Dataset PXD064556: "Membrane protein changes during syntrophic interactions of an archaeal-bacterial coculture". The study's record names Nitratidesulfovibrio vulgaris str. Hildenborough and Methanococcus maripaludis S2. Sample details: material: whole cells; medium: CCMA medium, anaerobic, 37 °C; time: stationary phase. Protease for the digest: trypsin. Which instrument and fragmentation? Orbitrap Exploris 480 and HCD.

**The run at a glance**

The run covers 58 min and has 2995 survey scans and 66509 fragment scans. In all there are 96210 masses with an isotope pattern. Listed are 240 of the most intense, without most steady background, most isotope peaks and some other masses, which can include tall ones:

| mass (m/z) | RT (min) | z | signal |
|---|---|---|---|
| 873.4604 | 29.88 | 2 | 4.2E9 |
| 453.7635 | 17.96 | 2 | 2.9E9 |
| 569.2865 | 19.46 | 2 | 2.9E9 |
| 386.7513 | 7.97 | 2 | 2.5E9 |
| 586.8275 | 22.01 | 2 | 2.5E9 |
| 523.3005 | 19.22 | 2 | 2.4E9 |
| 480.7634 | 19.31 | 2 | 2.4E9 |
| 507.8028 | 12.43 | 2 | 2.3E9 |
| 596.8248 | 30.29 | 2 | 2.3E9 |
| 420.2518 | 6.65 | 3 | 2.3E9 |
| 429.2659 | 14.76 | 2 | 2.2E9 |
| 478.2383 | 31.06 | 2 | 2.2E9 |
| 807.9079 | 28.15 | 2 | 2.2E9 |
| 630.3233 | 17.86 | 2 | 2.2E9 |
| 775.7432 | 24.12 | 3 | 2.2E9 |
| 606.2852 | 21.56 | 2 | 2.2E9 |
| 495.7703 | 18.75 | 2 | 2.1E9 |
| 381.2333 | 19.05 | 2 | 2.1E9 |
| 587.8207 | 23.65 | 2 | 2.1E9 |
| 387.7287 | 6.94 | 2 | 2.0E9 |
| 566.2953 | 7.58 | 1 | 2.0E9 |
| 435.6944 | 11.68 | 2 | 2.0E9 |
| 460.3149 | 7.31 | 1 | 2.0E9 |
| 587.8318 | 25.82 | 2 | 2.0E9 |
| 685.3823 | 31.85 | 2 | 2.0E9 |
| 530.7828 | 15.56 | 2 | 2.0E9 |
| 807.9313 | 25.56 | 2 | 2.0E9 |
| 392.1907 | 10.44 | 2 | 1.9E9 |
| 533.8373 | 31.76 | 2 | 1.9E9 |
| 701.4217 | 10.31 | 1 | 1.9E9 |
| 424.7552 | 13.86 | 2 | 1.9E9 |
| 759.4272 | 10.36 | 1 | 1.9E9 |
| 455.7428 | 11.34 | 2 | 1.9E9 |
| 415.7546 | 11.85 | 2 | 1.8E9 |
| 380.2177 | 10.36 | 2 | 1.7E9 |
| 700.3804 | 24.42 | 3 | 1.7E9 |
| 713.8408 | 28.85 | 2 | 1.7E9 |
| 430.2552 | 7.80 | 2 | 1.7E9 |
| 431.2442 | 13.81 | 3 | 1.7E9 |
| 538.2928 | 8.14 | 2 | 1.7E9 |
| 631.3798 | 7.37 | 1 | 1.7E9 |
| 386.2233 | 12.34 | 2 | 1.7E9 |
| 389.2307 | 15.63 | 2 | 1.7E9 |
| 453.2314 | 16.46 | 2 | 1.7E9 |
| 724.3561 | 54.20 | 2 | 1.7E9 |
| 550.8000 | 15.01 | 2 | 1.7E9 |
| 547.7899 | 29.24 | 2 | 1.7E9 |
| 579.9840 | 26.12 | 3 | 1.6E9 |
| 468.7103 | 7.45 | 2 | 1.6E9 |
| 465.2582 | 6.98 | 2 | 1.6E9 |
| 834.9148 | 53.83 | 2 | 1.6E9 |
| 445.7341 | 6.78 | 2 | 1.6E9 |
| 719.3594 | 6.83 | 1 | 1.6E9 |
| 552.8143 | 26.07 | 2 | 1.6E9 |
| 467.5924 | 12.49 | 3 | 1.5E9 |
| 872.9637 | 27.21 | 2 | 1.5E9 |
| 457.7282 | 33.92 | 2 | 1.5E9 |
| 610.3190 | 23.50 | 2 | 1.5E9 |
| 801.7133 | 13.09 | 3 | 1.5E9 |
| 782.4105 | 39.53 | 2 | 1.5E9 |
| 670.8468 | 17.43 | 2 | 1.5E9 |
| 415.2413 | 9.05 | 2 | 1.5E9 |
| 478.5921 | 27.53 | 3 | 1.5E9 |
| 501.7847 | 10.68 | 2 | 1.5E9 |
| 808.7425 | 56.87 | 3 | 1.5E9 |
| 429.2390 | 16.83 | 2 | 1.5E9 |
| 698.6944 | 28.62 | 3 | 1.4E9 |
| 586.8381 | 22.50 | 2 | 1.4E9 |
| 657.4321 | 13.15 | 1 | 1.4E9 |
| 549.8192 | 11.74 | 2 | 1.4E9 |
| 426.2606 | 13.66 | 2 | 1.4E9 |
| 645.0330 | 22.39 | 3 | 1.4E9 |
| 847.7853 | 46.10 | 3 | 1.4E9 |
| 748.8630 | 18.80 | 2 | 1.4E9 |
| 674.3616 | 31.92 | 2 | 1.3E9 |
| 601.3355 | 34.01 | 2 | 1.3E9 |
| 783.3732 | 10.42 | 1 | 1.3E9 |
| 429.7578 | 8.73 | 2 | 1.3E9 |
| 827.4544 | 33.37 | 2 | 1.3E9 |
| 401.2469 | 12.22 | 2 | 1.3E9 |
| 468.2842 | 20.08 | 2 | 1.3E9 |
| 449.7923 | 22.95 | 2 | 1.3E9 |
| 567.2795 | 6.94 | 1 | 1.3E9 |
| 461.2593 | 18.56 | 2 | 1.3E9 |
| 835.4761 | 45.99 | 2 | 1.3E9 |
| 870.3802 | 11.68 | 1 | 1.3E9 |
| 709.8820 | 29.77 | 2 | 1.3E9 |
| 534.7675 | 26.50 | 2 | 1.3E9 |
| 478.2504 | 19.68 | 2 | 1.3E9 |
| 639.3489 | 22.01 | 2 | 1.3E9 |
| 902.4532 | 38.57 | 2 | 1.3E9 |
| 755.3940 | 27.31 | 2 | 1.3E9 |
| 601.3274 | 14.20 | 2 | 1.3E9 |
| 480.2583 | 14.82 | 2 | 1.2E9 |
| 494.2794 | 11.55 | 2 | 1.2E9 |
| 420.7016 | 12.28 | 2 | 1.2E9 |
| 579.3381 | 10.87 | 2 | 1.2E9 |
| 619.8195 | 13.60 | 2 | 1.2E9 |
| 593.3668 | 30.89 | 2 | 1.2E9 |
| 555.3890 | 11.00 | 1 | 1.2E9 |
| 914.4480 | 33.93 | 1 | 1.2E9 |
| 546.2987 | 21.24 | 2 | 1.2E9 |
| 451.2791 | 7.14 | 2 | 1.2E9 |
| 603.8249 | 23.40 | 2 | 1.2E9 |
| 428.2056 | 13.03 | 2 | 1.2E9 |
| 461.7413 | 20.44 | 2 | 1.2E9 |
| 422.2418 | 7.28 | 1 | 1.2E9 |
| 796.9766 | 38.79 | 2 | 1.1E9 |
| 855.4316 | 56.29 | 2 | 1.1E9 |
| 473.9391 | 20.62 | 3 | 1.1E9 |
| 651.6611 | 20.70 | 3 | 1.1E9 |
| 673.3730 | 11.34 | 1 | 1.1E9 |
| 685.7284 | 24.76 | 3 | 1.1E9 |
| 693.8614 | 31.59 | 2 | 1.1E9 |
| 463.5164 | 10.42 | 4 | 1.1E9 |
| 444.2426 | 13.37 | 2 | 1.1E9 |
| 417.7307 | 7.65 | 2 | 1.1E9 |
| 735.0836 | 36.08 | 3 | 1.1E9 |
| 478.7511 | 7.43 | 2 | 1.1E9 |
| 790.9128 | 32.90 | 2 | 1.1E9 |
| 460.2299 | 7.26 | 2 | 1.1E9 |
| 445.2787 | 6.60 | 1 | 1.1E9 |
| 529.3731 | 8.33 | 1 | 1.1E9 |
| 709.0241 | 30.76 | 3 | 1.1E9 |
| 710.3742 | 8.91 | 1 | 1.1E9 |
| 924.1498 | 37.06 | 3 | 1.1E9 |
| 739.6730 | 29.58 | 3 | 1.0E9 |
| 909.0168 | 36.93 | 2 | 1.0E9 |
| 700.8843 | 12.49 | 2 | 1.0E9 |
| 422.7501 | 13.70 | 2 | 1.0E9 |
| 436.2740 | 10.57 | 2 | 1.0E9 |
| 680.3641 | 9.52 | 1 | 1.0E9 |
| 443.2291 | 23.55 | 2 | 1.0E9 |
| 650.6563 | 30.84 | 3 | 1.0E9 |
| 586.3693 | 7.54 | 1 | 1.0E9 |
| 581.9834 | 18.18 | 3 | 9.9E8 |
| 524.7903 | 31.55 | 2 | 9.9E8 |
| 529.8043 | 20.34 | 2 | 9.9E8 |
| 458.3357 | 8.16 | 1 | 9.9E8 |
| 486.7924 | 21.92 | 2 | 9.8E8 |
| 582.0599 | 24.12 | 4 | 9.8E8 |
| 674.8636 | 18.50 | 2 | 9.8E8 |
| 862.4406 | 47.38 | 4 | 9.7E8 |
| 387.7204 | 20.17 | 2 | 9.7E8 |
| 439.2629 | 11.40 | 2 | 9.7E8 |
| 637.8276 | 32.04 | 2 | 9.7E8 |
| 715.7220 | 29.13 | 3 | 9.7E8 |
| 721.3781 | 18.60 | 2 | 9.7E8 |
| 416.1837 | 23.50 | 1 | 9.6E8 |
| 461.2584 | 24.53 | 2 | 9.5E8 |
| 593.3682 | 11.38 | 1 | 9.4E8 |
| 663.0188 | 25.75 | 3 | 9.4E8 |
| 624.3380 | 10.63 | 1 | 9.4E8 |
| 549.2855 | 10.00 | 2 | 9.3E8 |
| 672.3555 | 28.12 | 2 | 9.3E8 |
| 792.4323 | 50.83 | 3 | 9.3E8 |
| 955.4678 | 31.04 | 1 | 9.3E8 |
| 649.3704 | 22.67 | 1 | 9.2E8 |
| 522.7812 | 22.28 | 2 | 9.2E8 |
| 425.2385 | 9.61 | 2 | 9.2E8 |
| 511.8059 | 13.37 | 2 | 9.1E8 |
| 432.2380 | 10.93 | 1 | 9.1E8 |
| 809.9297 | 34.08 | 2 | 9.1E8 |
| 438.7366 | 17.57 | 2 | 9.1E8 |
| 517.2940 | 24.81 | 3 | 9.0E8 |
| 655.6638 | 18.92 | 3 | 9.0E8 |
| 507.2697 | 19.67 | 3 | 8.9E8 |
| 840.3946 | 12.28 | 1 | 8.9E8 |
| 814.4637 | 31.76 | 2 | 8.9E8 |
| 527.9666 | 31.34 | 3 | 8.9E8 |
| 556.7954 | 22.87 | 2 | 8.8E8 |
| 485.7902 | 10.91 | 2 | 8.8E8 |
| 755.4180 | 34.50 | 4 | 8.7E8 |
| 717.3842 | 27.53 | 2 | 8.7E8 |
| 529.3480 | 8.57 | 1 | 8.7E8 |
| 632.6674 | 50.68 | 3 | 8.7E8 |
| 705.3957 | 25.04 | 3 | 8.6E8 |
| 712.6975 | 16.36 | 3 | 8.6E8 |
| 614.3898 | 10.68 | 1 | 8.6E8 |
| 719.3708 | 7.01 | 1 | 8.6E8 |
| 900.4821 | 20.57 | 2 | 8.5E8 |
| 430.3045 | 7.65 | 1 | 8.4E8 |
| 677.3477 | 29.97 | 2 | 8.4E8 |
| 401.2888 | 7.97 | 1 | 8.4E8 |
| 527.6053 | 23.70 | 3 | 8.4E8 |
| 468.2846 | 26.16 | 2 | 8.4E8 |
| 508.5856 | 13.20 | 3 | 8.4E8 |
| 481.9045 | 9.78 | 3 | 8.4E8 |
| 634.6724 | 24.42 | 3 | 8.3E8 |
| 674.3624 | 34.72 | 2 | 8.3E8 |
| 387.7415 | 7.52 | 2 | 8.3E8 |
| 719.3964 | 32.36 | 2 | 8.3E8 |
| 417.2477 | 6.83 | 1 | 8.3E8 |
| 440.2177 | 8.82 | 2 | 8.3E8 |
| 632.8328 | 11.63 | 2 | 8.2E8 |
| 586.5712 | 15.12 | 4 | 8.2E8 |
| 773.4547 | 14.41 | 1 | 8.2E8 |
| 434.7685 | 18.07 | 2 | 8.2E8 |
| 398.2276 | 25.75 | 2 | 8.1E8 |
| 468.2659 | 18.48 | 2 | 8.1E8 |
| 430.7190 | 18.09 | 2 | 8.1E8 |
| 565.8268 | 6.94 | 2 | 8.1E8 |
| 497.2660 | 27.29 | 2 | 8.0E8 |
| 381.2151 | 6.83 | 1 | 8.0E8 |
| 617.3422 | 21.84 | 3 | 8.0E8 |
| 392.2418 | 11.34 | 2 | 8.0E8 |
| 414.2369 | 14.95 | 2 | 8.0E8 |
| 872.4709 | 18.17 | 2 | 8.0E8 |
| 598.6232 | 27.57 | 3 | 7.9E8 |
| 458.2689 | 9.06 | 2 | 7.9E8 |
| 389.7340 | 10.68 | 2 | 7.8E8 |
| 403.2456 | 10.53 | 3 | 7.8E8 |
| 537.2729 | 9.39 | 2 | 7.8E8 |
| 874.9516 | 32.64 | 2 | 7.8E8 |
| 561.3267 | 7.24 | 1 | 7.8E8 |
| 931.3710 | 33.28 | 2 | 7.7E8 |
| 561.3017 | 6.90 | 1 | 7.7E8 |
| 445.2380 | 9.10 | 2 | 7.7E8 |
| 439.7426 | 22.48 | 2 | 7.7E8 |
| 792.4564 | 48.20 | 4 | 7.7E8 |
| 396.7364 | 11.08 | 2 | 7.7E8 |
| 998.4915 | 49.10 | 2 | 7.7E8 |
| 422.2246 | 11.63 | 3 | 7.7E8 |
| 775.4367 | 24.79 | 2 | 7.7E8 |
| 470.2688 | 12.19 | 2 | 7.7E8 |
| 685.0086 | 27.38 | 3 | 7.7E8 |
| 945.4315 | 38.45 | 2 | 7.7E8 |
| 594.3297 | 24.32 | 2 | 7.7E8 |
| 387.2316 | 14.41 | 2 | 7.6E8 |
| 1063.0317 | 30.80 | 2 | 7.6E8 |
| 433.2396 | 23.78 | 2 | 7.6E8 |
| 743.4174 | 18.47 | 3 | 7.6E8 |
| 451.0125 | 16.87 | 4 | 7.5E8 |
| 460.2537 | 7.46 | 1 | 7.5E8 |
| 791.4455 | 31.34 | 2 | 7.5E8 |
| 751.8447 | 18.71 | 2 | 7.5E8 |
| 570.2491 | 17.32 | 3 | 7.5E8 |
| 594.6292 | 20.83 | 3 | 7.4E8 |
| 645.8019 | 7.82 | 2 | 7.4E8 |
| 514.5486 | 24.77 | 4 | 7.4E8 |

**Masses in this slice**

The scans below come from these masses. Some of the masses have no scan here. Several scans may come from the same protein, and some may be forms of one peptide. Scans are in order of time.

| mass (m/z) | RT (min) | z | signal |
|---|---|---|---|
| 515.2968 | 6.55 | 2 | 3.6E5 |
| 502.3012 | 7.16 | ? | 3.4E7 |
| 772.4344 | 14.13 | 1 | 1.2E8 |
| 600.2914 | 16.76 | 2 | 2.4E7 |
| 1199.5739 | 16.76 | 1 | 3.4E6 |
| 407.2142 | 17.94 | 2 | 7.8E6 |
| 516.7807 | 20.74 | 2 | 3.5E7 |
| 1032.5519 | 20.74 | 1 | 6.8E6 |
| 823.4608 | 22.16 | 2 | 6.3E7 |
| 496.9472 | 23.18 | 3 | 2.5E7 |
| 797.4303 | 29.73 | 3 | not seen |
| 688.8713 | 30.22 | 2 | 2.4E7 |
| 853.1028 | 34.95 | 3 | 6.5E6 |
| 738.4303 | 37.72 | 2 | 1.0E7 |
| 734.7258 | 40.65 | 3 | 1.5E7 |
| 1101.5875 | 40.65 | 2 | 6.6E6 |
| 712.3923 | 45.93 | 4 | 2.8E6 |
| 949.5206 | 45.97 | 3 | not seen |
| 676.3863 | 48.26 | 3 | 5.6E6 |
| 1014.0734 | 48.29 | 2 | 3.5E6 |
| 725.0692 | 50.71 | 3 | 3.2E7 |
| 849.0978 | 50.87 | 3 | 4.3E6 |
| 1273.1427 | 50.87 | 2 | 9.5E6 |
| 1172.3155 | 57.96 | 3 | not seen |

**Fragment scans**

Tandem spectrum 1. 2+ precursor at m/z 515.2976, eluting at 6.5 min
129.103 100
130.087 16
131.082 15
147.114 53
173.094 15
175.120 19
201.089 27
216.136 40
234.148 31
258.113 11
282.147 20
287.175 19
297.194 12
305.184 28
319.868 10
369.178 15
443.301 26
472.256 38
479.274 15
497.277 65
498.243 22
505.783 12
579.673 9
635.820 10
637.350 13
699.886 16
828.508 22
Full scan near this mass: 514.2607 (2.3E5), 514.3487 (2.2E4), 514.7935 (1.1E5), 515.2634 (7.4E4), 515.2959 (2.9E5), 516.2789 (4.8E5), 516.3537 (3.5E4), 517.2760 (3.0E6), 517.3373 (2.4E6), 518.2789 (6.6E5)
Call: unassigned

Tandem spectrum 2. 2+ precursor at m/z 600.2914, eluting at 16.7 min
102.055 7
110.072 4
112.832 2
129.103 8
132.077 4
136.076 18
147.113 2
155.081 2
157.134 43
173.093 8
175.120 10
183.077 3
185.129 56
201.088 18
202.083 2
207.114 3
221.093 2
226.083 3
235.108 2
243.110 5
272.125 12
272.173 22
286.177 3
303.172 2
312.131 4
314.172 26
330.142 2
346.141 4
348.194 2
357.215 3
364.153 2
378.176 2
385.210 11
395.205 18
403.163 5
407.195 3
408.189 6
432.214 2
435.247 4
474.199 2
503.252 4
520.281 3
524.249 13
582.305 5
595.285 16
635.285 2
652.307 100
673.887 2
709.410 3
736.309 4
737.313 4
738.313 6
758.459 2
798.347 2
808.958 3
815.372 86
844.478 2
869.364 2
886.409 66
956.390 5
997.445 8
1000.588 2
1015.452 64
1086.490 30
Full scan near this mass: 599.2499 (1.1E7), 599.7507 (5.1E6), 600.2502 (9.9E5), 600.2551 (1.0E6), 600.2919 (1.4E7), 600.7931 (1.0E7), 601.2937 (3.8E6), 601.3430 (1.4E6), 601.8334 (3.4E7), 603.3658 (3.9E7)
Call: LAEAYGAEGYR, probability 0.99
What each peak is: y1 at 175.120, y3 at 395.205, y4 at 524.249, y5 at 595.285, y6 at 652.307, y7 at 815.372, y7++ at 408.189, y8 at 886.409, y9 at 1015.452, y10 at 1086.490, b2 at 185.129, b3 at 314.172, b4 at 385.210, y3-NH3 at 378.176, y6-NH3 at 635.285, y7-NH3 at 798.347, y9-H2O at 997.445, a2 at 157.134, a3 at 286.177, a4 at 357.215, internal AE-CO at 173.093, internal AE-H2O at 183.077, internal AE at 201.088, internal AY-CO at 207.114, internal YG at 221.093, internal AY at 235.108, internal AEA at 272.125, internal EAY-H2O at 346.141, internal EAY at 364.153, immonium E at 102.055, immonium Y at 136.076

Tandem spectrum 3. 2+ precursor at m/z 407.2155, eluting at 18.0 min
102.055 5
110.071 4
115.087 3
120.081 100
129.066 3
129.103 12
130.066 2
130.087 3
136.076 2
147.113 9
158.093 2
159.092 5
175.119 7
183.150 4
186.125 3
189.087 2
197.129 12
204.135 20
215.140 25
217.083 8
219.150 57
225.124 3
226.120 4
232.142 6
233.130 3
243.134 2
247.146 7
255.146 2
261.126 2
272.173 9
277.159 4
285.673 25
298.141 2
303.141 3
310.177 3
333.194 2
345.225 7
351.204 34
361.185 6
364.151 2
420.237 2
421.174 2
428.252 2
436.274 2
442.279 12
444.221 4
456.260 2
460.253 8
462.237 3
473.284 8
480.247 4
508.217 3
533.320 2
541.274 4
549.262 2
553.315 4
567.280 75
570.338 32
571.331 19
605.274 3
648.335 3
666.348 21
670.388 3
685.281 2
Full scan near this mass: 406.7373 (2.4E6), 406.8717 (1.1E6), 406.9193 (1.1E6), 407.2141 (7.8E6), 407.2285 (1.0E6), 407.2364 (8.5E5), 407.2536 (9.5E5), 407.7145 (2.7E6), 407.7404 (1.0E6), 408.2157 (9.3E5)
Call: FVSEFGK, probability 0.99
What each peak is: y1 at 147.113, y2 at 204.135, y3 at 351.204, y4 at 480.247, y5 at 567.280, y6 at 666.348, b2 at 247.146, y1-H2O at 129.103, y1-NH3 at 130.087, y2-H2O at 186.125, y3-H2O at 333.194, y4-H2O at 462.237, y6-H2O at 648.335, a2 at 219.150, internal SE-CO at 189.087, internal SE at 217.083, internal SEF at 364.151, internal SEFG at 421.174, immonium E at 102.055, immonium F at 120.081

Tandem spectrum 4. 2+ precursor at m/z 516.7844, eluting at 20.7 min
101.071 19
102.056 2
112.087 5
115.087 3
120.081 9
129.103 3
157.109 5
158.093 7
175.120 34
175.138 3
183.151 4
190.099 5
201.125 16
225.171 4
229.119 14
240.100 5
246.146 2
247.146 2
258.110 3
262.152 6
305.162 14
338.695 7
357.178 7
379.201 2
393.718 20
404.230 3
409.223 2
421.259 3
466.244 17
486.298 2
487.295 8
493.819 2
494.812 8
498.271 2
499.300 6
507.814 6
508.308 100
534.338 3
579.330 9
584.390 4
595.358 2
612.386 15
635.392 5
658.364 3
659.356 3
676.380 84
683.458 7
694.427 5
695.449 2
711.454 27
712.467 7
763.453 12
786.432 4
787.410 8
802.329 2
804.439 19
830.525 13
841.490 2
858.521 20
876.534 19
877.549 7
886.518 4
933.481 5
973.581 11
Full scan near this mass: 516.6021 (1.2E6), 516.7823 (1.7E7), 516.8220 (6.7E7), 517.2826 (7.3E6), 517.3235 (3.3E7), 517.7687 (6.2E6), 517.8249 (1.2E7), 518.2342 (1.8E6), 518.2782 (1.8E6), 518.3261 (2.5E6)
Call: VEQPLGFSR, probability 0.90
What each peak is: y1 at 175.120, y2 at 262.152, y3 at 409.223, y4 at 466.244, y5 at 579.330, y6 at 676.380, y6++ at 338.695, y7 at 804.439, y8 at 933.481, b2 at 229.119, b3 at 357.178, y1-H2O at 157.109, y1-NH3 at 158.093, y6-H2O at 658.364, y6-NH3 at 659.356, y7-H2O at 786.432, y7-NH3 at 787.410, y7-H2O++ at 393.718, a2 at 201.125, internal EQ-H2O at 240.100, internal EQ at 258.110, immonium Q at 101.071, immonium E at 102.056, immonium R-NH3 at 112.087, immonium F at 120.081
Further peaks fit a co-eluting peptide: RLQTIVFR (2+), giving y3 at 421.259, b4 at 499.300, y4 at 534.338, b5 at 612.386, y5 at 635.392, b6 at 711.454, y6 at 763.453, b7 at 858.521, y7 at 876.534

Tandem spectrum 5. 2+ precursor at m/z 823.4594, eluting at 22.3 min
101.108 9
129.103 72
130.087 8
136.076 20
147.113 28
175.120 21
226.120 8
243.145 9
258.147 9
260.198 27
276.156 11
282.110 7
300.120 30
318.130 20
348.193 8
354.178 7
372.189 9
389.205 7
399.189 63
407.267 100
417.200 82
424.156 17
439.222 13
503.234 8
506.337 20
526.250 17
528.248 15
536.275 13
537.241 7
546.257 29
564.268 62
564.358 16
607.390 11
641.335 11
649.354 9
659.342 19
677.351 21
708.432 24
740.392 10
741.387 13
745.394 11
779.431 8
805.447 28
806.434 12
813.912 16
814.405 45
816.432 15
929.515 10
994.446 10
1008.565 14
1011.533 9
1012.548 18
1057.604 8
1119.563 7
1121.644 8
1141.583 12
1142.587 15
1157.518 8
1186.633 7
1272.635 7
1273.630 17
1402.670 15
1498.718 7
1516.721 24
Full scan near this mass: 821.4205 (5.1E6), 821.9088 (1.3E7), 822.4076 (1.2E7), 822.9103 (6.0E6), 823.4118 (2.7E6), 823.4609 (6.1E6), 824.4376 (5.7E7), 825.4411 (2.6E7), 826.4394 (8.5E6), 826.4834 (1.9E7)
Call: no peptide assigned

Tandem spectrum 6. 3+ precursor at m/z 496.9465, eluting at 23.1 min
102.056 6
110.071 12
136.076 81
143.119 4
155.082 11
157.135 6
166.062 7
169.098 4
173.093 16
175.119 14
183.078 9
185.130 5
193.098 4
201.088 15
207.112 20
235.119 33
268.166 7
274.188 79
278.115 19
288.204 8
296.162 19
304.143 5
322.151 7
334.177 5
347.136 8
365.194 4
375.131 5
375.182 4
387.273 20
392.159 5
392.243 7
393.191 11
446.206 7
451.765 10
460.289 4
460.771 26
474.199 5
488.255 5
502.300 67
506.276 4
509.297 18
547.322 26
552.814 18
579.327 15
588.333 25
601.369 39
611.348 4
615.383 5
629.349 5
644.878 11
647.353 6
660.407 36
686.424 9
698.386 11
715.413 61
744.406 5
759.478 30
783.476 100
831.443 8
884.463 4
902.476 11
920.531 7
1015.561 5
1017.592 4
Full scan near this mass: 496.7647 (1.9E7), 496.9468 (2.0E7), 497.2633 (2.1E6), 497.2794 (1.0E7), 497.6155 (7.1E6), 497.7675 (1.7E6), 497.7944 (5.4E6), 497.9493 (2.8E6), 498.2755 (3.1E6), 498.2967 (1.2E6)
Call: EALASPHPAIIDVR, probability 0.98
What each peak is: y1 at 175.119, y2 at 274.188, y4 at 502.300, y5 at 615.383, y6 at 686.424, y7 at 783.476, y7++ at 392.243, y8 at 920.531, y8++ at 460.771, y9 at 1017.592, y9++ at 509.297, y10++ at 552.814, y11++ at 588.333, y12++ at 644.878, b2 at 201.088, y8-H2O++ at 451.765, y11-H2O++ at 579.327, b2-H2O at 183.078, b3-H2O at 296.162, a1 at 102.056, a2 at 173.093, internal AL-CO at 157.135, internal PA at 169.098, internal AL at 185.130, internal PH at 235.119, internal SPH-H2O at 304.143, internal SPH at 322.151, internal ASPH at 393.191, immonium H at 110.071
Further peaks fit a co-eluting peptide: GGYNVDVLR (2+), giving b3 at 278.115, y2 at 288.204, y3 at 387.273, b4 at 392.159, y5 at 601.369, y6 at 715.413

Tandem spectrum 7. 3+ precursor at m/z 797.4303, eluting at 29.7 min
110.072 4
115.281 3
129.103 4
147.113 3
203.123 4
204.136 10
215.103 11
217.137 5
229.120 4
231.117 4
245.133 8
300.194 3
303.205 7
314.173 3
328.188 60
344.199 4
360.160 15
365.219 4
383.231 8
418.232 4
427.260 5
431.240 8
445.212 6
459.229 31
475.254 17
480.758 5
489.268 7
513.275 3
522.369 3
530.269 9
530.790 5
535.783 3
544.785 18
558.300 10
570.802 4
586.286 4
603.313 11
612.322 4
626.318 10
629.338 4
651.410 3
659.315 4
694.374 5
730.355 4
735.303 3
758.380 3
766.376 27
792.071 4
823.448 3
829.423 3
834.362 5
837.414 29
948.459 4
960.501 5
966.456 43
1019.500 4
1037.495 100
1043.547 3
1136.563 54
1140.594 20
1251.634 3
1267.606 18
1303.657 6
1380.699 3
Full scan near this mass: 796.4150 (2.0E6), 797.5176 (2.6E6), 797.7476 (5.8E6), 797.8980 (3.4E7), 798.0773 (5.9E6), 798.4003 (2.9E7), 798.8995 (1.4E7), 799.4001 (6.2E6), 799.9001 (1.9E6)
Call: unknown

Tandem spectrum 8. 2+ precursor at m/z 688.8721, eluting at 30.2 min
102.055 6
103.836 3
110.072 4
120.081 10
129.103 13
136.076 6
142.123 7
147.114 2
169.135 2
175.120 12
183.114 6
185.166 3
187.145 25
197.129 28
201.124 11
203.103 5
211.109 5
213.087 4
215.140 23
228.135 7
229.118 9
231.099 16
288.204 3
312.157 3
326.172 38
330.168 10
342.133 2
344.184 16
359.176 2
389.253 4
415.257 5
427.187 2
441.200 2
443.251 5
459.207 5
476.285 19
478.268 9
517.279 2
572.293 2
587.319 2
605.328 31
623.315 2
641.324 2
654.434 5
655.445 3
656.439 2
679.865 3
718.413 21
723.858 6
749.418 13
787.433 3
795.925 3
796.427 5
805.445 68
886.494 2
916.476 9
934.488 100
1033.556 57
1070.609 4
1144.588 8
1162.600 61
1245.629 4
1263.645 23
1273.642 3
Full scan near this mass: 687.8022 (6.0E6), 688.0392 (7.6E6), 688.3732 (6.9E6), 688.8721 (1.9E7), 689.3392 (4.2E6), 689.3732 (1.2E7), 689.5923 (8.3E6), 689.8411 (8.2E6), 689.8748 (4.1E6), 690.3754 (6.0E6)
Call: ITEVESLESTLR, probability 0.99
What each peak is: y1 at 175.120, y2 at 288.204, y3 at 389.253, y4 at 476.285, y5 at 605.328, y6 at 718.413, y7 at 805.445, y8 at 934.488, y9 at 1033.556, y9++ at 517.279, y10 at 1162.600, y11 at 1263.645, b2 at 215.140, b3 at 344.184, b4 at 443.251, b5 at 572.293, y5-H2O at 587.319, y7-H2O at 787.433, y8-H2O at 916.476, y10-H2O at 1144.588, y11-H2O at 1245.629, b2-H2O at 197.129, b3-H2O at 326.172, a2 at 187.145, a4 at 415.257, p-H2O++ at 679.865, internal SL-H2O at 183.114, internal SL at 201.124, internal TE-CO at 203.103, internal EV-H2O at 211.109, internal TE-H2O at 213.087, internal EV at 229.118, internal TE at 231.099, internal TEV-H2O at 312.157, internal TEV at 330.168, internal TEVE at 459.207, immonium E at 102.055

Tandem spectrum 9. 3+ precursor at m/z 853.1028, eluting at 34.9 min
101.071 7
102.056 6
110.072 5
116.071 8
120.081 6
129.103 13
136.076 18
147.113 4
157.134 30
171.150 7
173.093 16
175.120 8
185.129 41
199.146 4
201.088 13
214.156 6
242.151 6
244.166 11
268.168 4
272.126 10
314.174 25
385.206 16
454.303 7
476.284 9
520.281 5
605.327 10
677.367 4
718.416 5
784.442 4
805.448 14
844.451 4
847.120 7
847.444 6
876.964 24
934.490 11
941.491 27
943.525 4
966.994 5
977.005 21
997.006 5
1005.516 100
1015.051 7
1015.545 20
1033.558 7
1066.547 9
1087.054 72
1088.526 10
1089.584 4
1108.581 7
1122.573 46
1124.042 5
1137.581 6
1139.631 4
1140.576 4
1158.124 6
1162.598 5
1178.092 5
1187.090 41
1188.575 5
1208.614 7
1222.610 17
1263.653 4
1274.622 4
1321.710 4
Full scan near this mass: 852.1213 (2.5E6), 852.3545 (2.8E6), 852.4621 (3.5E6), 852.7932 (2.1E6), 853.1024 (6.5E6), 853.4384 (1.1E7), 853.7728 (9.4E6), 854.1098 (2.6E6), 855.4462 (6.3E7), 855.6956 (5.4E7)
Against scan 8, this peptide measures about 1180.56 Da heavier. Recurring here: that scan's y4, y5, y6, y7, y8, y9, y10 and y11.
Call: LAEAYGAEGYRITEVESLESTLR, probability 0.99
What each peak is: y1 at 175.120, y4 at 476.284, y5 at 605.327, y6 at 718.416, y7 at 805.448, y8 at 934.490, y9 at 1033.558, y10 at 1162.598, y11 at 1263.653, y15++ at 876.964, y16++ at 941.491, y17++ at 977.005, y18++ at 1005.516, y19++ at 1087.054, y20++ at 1122.573, y21++ at 1187.090, y22++ at 1222.610, b2 at 185.129, b3 at 314.174, b4 at 385.206, y9-H2O at 1015.545, y18-NH3++ at 997.006, y21-H2O++ at 1178.092, a2 at 157.134, internal AE-CO at 173.093, internal AE at 201.088, internal AEA at 272.126, immonium E at 102.056, immonium Y at 136.076

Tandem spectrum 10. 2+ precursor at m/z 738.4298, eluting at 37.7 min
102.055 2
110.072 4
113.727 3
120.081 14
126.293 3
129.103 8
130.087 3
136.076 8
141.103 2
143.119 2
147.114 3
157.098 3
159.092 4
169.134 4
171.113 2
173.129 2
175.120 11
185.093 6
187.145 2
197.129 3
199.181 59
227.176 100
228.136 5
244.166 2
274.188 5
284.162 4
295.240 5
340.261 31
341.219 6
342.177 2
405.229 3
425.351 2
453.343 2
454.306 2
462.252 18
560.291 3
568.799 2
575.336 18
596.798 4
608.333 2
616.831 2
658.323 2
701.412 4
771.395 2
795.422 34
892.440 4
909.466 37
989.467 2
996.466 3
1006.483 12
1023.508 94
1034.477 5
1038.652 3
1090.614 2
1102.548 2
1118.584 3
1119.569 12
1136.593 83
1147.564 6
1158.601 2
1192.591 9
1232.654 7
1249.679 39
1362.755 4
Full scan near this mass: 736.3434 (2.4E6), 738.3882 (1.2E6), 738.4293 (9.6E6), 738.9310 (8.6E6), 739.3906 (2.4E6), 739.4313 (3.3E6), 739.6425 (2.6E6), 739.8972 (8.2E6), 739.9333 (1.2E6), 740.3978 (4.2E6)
Call: ILILNNGYLGMVR, probability 0.99
What each peak is: y1 at 175.120, y2 at 274.188, y3 at 405.229, y4 at 462.252, y5 at 575.336, y7 at 795.422, y8 at 909.466, y9 at 1023.508, y10 at 1136.593, y10++ at 568.799, y11 at 1249.679, y12 at 1362.755, b2 at 227.176, b3 at 340.261, b4 at 453.343, y8-NH3 at 892.440, y9-NH3 at 1006.483, y10-NH3 at 1119.569, y10-NH3++ at 560.291, y11-NH3 at 1232.654, y11-NH3++ at 616.831, a2 at 199.181, a4 at 425.351, internal LG-CO at 143.119, internal LG at 171.113, internal LN at 228.136, internal ILN at 341.219, internal LNN at 342.177, internal LILN at 454.306, immonium Y at 136.076

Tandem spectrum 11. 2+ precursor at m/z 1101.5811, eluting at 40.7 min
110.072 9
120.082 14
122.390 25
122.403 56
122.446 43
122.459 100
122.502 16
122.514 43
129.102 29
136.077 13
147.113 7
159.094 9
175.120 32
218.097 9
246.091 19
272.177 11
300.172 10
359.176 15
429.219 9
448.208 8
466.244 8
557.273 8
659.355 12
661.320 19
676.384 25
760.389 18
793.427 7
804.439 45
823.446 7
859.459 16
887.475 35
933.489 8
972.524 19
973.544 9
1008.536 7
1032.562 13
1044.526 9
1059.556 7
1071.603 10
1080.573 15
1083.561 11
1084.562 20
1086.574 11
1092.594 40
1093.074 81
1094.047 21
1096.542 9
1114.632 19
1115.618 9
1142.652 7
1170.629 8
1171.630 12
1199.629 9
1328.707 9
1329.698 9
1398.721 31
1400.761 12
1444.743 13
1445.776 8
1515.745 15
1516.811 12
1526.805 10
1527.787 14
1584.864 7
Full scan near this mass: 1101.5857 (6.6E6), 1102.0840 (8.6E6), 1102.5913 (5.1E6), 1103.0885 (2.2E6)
Relative to scan 4, this peptide measures about 1169.59 Da heavier. Recurring here: that scan's y1, y4, y6, y7 and y8. Shifted by that mass: that scan's b2 to 1398.721 (b11 here).
Call: WLEQLASWRVEQPLGFSR, probability 0.99
What each peak is: y1 at 175.120, y4 at 466.244, y6 at 676.384, y7 at 804.439, y8 at 933.489, y9 at 1032.562, y14++ at 823.446, y15++ at 887.475, y17++ at 1008.536, b2 at 300.172, b3 at 429.219, b4 at 557.273, b11 at 1398.721, b12 at 1526.805, y6-NH3 at 659.355, y10-H2O at 1170.629, y10-NH3 at 1171.630, y12-NH3 at 1444.743, y13-NH3 at 1515.745, a2 at 272.177, p-H2O++ at 1092.594, p-NH3++ at 1093.074, immonium F at 120.082, immonium W at 159.094

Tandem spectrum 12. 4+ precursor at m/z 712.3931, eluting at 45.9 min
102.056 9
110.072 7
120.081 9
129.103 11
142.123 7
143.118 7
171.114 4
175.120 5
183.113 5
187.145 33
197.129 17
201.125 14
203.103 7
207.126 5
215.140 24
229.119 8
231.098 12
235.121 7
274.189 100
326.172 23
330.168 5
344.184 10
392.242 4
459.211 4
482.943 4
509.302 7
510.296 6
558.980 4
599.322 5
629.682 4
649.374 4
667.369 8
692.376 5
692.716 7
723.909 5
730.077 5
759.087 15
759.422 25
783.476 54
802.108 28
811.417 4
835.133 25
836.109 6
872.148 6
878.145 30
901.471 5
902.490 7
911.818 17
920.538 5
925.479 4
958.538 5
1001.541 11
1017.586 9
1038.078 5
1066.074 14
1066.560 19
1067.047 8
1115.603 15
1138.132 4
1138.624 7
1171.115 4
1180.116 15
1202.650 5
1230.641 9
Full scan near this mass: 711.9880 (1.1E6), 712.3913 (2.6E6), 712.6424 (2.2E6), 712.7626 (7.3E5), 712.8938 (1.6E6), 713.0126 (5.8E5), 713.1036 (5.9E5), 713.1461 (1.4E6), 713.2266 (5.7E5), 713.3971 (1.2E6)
Relative to scan 6, the neutral mass is about 1357.73 Da heavier. Shared peaks include scan 6's y1, y2, y7, y7++, y8, y9 and y9++.
Call: ITEVESLESTLREALASPHPAIIDVR, probability 0.99
What each peak is: y1 at 175.120, y2 at 274.189, y7 at 783.476, y7++ at 392.242, y8 at 920.538, y9 at 1017.586, y9++ at 509.302, y18+++ at 649.374, y19++ at 1038.078, y19+++ at 692.376, y20+++ at 730.077, y21++ at 1138.132, y21+++ at 759.087, y22++ at 1202.650, y22+++ at 802.108, y23+++ at 835.133, y24+++ at 878.145, y25+++ at 911.818, b2 at 215.140, b3 at 344.184, b8 at 901.471, b2-H2O at 197.129, b3-H2O at 326.172, a2 at 187.145, internal SL-H2O at 183.113, internal SL at 201.125, internal TE-CO at 203.103, internal PH-CO at 207.126, internal EV at 229.119, internal TE at 231.098, internal PH at 235.121, internal TEV at 330.168, internal TEVE at 459.211, internal PAIID at 510.296, immonium E at 102.056, immonium H at 110.072, y19+++ isotope at 692.716, y21+++ isotope at 759.422, y21++ isotope at 1138.624

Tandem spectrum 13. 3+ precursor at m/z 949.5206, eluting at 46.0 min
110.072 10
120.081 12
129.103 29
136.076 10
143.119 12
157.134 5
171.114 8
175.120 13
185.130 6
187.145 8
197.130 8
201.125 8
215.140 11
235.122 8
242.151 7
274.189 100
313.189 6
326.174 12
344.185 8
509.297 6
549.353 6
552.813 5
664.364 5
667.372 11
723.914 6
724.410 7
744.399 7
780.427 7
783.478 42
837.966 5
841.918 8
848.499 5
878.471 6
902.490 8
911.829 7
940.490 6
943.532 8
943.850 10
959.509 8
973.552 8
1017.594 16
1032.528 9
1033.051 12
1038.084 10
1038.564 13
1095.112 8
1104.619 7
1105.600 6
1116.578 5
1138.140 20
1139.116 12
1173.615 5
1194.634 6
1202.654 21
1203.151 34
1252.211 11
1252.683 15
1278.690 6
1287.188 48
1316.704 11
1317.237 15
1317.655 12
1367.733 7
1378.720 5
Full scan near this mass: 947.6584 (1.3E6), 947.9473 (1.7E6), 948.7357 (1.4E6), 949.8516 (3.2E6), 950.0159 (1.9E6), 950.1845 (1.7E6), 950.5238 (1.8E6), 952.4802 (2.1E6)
Same neutral mass as scan 12, at another charge and at about the same time. Shared peaks include scan 12's y2, y7, y9, y9++, y19++, y21++, y22++ and y25+++.
Call: ITEVESLESTLREALASPHPAIIDVR, probability 0.90
What each peak is: y1 at 175.120, y2 at 274.189, y7 at 783.478, y9 at 1017.594, y9++ at 509.297, y10 at 1104.619, y10++ at 552.813, y18++ at 973.552, y19++ at 1038.084, y21++ at 1138.140, y22++ at 1202.654, y23++ at 1252.211, y24++ at 1316.704, y25+++ at 911.829, b2 at 215.140, b3 at 344.185, b13++ at 744.399, b19++ at 1032.528, b21++ at 1116.578, b24++ at 1287.188, b2-H2O at 197.130, b3-H2O at 326.174, b24-NH3++ at 1278.690, a2 at 187.145, p-H2O+++ at 943.532, p-NH3+++ at 943.850, internal AL-CO at 157.134, internal AL at 185.130, internal SL at 201.125, internal PH at 235.122, immonium H at 110.072, y22++ isotope at 1203.151

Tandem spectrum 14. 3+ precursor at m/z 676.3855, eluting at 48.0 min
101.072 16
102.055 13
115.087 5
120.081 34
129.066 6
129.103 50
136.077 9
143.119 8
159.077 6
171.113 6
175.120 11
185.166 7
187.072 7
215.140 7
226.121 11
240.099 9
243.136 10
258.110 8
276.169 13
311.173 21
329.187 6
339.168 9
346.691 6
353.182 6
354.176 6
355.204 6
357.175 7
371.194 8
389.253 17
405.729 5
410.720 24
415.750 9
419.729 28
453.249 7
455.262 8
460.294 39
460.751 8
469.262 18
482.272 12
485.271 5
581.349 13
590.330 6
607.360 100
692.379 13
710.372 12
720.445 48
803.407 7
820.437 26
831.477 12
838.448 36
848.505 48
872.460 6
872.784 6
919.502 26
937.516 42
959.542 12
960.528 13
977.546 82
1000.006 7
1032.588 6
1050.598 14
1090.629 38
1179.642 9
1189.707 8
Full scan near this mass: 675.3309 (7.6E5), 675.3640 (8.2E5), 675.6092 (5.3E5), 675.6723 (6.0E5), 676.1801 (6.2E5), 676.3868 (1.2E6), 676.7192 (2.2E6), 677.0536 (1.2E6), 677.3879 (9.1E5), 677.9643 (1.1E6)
Call: EGGIKPQQVIEQLFAITR, probability 0.99
What each peak is: y1 at 175.120, y2 at 276.169, y3 at 389.253, y4 at 460.294, y5 at 607.360, y6 at 720.445, y7 at 848.505, y8 at 977.546, y9 at 1090.629, y10 at 1189.707, b2 at 187.072, b4 at 357.175, b5 at 485.271, b8 at 838.448, b8++ at 419.729, b9 at 937.516, b9++ at 469.262, b10 at 1050.598, b11 at 1179.642, b11++ at 590.330, y7-NH3 at 831.477, y7-H2O++ at 415.750, y8-H2O at 959.542, y8-NH3 at 960.528, b4-H2O at 339.168, b7-H2O at 692.379, b7-H2O++ at 346.691, b8-H2O at 820.437, b8-H2O++ at 410.720, b9-H2O at 919.502, b9-NH3++ at 460.751, b10-H2O at 1032.588, a1 at 102.055, a2 at 159.077, a4 at 329.187, internal GI-CO at 143.119, internal GI at 171.113, internal IT at 215.140, internal PQ at 226.121, internal EQ-H2O at 240.099, internal IE at 243.136, internal EQ at 258.110, internal IEQ-H2O at 353.182, internal IEQ at 371.194, internal PQQV at 453.249, internal KPQQ at 482.272, immonium Q at 101.072, immonium F at 120.081

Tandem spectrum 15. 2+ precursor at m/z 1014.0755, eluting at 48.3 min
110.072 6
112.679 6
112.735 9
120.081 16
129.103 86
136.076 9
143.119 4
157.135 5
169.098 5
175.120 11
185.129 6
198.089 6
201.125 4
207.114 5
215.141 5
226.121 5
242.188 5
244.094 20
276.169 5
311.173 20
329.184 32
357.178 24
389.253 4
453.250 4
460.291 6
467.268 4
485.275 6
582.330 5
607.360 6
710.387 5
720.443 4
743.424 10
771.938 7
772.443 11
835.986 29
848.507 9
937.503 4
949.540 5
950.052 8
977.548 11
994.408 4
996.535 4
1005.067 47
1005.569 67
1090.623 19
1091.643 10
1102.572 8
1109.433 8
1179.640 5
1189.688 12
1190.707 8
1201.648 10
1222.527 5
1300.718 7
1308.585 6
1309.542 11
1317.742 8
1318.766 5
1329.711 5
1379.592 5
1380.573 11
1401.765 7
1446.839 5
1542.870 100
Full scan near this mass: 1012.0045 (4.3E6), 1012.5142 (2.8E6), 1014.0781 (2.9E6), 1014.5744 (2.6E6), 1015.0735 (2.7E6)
The same neutral mass as scan 14, at another charge and at about the same time. The peaks in common include that scan's y3, y4, y5, y6, y7, y8, y9 and y10.
Call: EGGIKPQQVIEQLFAITR, probability 0.99
What each peak is: y1 at 175.120, y2 at 276.169, y3 at 389.253, y4 at 460.291, y5 at 607.360, y6 at 720.443, y7 at 848.507, y8 at 977.548, y9 at 1090.623, y10 at 1189.688, y11 at 1317.742, y13 at 1542.870, y13++ at 771.938, y14++ at 835.986, y17++ at 949.540, b3 at 244.094, b4 at 357.178, b5 at 485.275, b6 at 582.330, b7 at 710.387, b9 at 937.503, b11 at 1179.640, y11-NH3 at 1300.718, b5-H2O at 467.268, a4 at 329.184, p-H2O++ at 1005.067, p-NH3++ at 1005.569, internal AI-CO at 157.135, internal AI at 185.129, internal IT at 215.141, internal PQ at 226.121, internal IK at 242.188, internal PQQV at 453.250, immonium F at 120.081, y13++ isotope at 772.443

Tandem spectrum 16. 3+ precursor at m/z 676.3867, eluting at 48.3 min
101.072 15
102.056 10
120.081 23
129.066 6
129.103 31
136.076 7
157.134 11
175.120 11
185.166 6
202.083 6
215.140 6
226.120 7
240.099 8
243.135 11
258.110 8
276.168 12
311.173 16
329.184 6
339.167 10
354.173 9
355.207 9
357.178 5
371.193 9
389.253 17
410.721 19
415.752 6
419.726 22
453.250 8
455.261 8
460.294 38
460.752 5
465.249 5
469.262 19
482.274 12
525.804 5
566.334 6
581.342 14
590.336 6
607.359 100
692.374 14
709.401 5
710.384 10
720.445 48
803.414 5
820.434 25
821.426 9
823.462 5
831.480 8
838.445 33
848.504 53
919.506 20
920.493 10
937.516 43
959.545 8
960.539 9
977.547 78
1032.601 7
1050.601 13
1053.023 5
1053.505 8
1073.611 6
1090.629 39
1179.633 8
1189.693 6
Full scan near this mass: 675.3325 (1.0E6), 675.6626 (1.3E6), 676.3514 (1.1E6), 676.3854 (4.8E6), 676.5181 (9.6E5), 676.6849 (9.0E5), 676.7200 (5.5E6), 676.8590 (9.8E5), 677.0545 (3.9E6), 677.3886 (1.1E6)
The same neutral mass as scan 15, at another charge and at about the same time. Shared peaks include scan 15's y3, y4, y5, y6, y7, y8, y9 and y10.
Call: EGGIKPQQVIEQLFAITR, probability 0.99
What each peak is: y1 at 175.120, y2 at 276.168, y3 at 389.253, y4 at 460.294, y5 at 607.359, y6 at 720.445, y7 at 848.504, y8 at 977.547, y9 at 1090.629, y10 at 1189.693, b4 at 357.178, b7 at 710.384, b8 at 838.445, b8++ at 419.726, b9 at 937.516, b9++ at 469.262, b10 at 1050.601, b10++ at 525.804, b11 at 1179.633, y5-NH3 at 590.336, y7-NH3 at 831.480, y7-H2O++ at 415.752, y8-H2O at 959.545, y9-NH3 at 1073.611, b4-H2O at 339.167, b7-H2O at 692.374, b8-H2O at 820.434, b8-NH3 at 821.426, b8-H2O++ at 410.721, b9-H2O at 919.506, b9-NH3 at 920.493, b9-NH3++ at 460.752, a1 at 102.056, a4 at 329.184, internal IT at 215.140, internal PQ at 226.120, internal EQ-H2O at 240.099, internal IE at 243.135, internal EQ at 258.110, internal IEQ at 371.193, internal PQQV at 453.250, internal KPQQ at 482.274, internal PQQVI at 566.334, immonium Q at 101.072, immonium F at 120.081

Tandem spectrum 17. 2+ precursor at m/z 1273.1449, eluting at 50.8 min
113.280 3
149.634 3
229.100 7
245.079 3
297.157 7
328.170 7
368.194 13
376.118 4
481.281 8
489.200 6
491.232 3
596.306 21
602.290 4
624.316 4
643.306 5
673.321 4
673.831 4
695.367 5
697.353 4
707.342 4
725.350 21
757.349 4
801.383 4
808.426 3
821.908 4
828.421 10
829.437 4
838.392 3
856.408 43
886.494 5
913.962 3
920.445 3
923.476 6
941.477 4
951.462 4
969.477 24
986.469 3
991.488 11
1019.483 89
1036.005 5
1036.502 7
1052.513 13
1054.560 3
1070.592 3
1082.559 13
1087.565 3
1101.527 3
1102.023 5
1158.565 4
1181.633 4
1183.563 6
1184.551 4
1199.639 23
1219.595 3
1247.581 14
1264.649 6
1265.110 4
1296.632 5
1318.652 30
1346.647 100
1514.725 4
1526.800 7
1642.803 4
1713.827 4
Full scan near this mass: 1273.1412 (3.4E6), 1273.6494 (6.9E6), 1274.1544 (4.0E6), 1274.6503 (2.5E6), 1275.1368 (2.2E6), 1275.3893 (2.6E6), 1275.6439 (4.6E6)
Call: VEREENVYPMVPAGAALDEMLLV, probability 0.99
What each peak is: y12 at 1199.639, y15 at 1526.800, b5 at 643.306, b6 at 757.349, b7 at 856.408, b8 at 1019.483, b10 at 1247.581, b11 at 1346.647, b11++ at 673.831, b13 at 1514.725, b15 at 1642.803, b15++ at 821.908, b16 at 1713.827, b17++ at 913.962, b19++ at 1036.005, b20++ at 1101.527, y12-H2O at 1181.633, b3-NH3 at 368.194, b7-H2O at 838.392, a7 at 828.421, a8 at 991.488, a11 at 1318.652, p-NH3++ at 1264.649, internal PM at 229.100, internal DE at 245.079, internal PAGA at 297.157, internal PMV at 328.170, internal DEM at 376.118, internal PAGAAL at 481.281, internal LDEM at 489.200, internal VYPM at 491.232, b19++ isotope at 1036.502, b20++ isotope at 1102.023

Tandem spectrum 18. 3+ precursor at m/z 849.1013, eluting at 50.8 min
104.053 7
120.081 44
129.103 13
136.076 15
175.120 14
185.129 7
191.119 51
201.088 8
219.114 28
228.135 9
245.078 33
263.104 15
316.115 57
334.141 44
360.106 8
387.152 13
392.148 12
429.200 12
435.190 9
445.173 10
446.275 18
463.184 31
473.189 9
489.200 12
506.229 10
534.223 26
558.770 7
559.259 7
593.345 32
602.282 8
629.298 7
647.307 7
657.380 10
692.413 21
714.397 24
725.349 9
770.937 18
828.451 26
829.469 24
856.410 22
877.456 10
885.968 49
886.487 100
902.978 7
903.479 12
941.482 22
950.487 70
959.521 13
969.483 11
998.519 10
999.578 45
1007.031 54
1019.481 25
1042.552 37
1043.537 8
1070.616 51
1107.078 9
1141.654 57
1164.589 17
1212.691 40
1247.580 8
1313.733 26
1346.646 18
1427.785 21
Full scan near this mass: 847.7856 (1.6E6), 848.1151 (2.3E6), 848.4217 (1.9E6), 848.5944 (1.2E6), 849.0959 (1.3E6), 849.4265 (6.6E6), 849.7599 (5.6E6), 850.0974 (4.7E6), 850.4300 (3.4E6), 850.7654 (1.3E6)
Same neutral mass as scan 17, at another charge and at about the same time. Shared peaks include that scan's b7, b8, b10 and b11.
Call: VEREENVYPMVPAGAALDEMLLV, probability 0.90
What each peak is: y8 at 903.479, b7 at 856.410, b8 at 1019.481, b9++ at 558.770, b10 at 1247.580, b11 at 1346.646, immonium M at 104.053, immonium Y at 136.076

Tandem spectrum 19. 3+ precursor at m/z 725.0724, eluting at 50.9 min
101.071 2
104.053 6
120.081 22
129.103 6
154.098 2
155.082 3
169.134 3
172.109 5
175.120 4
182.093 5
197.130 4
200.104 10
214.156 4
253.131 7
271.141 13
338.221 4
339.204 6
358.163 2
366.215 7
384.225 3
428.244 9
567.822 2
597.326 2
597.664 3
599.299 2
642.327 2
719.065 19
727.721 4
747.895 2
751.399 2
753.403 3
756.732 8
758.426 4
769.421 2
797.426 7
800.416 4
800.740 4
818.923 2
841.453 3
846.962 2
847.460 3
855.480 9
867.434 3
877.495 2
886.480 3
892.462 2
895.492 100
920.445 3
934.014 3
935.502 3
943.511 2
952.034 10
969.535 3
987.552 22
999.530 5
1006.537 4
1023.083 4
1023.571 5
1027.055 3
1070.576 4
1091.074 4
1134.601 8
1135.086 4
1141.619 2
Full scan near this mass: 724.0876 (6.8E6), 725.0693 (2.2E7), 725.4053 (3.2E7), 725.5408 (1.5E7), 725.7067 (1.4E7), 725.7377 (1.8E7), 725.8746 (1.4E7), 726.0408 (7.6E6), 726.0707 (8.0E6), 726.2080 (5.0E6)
Call: unknown

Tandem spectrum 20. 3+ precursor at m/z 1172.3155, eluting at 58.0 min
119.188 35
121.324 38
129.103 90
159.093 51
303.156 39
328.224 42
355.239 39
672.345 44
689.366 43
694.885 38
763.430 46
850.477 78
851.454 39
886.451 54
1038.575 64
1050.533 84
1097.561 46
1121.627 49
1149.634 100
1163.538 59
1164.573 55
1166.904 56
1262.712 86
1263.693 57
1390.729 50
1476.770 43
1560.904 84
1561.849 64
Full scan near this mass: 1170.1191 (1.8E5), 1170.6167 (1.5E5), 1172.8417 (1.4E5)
Call: not identified

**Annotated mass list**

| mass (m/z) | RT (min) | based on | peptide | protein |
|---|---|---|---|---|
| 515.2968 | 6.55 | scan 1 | unassigned | - |
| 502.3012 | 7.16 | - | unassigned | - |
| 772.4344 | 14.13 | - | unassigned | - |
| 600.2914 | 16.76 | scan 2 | LAEAYGAEGYR | ilvB-2 |
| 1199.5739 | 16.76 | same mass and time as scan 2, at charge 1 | LAEAYGAEGYR | ilvB-2 |
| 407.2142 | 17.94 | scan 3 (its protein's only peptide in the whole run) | FVSEFGK | pyrK (rests on one peptide) |
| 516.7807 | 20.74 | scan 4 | VEQPLGFSR | ilvB-2 |
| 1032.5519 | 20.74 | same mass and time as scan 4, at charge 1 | VEQPLGFSR | ilvB-2 |
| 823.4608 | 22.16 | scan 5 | unassigned | - |
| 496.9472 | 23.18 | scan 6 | EALASPHPAIIDVR | ilvB-2 |
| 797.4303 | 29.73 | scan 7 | unassigned | - |
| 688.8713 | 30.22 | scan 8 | ITEVESLESTLR | ilvB-2 |
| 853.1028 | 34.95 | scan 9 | LAEAYGAEGYRITEVESLESTLR | ilvB-2 |
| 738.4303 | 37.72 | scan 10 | ILILNNGYLGMVR | ilvB-2 |
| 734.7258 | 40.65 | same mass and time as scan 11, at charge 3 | WLEQLASWRVEQPLGFSR | ilvB-2 |
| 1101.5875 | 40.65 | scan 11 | WLEQLASWRVEQPLGFSR | ilvB-2 |
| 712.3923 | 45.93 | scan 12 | ITEVESLESTLREALASPHPAIIDVR | ilvB-2 |
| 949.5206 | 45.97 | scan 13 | ITEVESLESTLREALASPHPAIIDVR | ilvB-2 |
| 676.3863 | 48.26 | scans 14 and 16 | EGGIKPQQVIEQLFAITR | ilvB-2 |
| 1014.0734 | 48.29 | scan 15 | EGGIKPQQVIEQLFAITR | ilvB-2 |
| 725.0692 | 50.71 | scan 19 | unassigned | - |
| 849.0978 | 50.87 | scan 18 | VEREENVYPMVPAGAALDEMLLV | ilvB-2 |
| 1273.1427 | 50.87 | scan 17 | VEREENVYPMVPAGAALDEMLLV | ilvB-2 |
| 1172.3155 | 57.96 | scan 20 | unassigned | - |

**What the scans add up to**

- Scans 2, 4, 6, 8, 9, 10, 11, 12, 13, 14, 15, 16, 17 and 18: 10 peptides of Acetolactate synthase (ilvB-2, Q3V892, Nitratidesulfovibrio vulgaris). These scans cover residues 348-383, 467-479 and 504-563 of its 563 residues.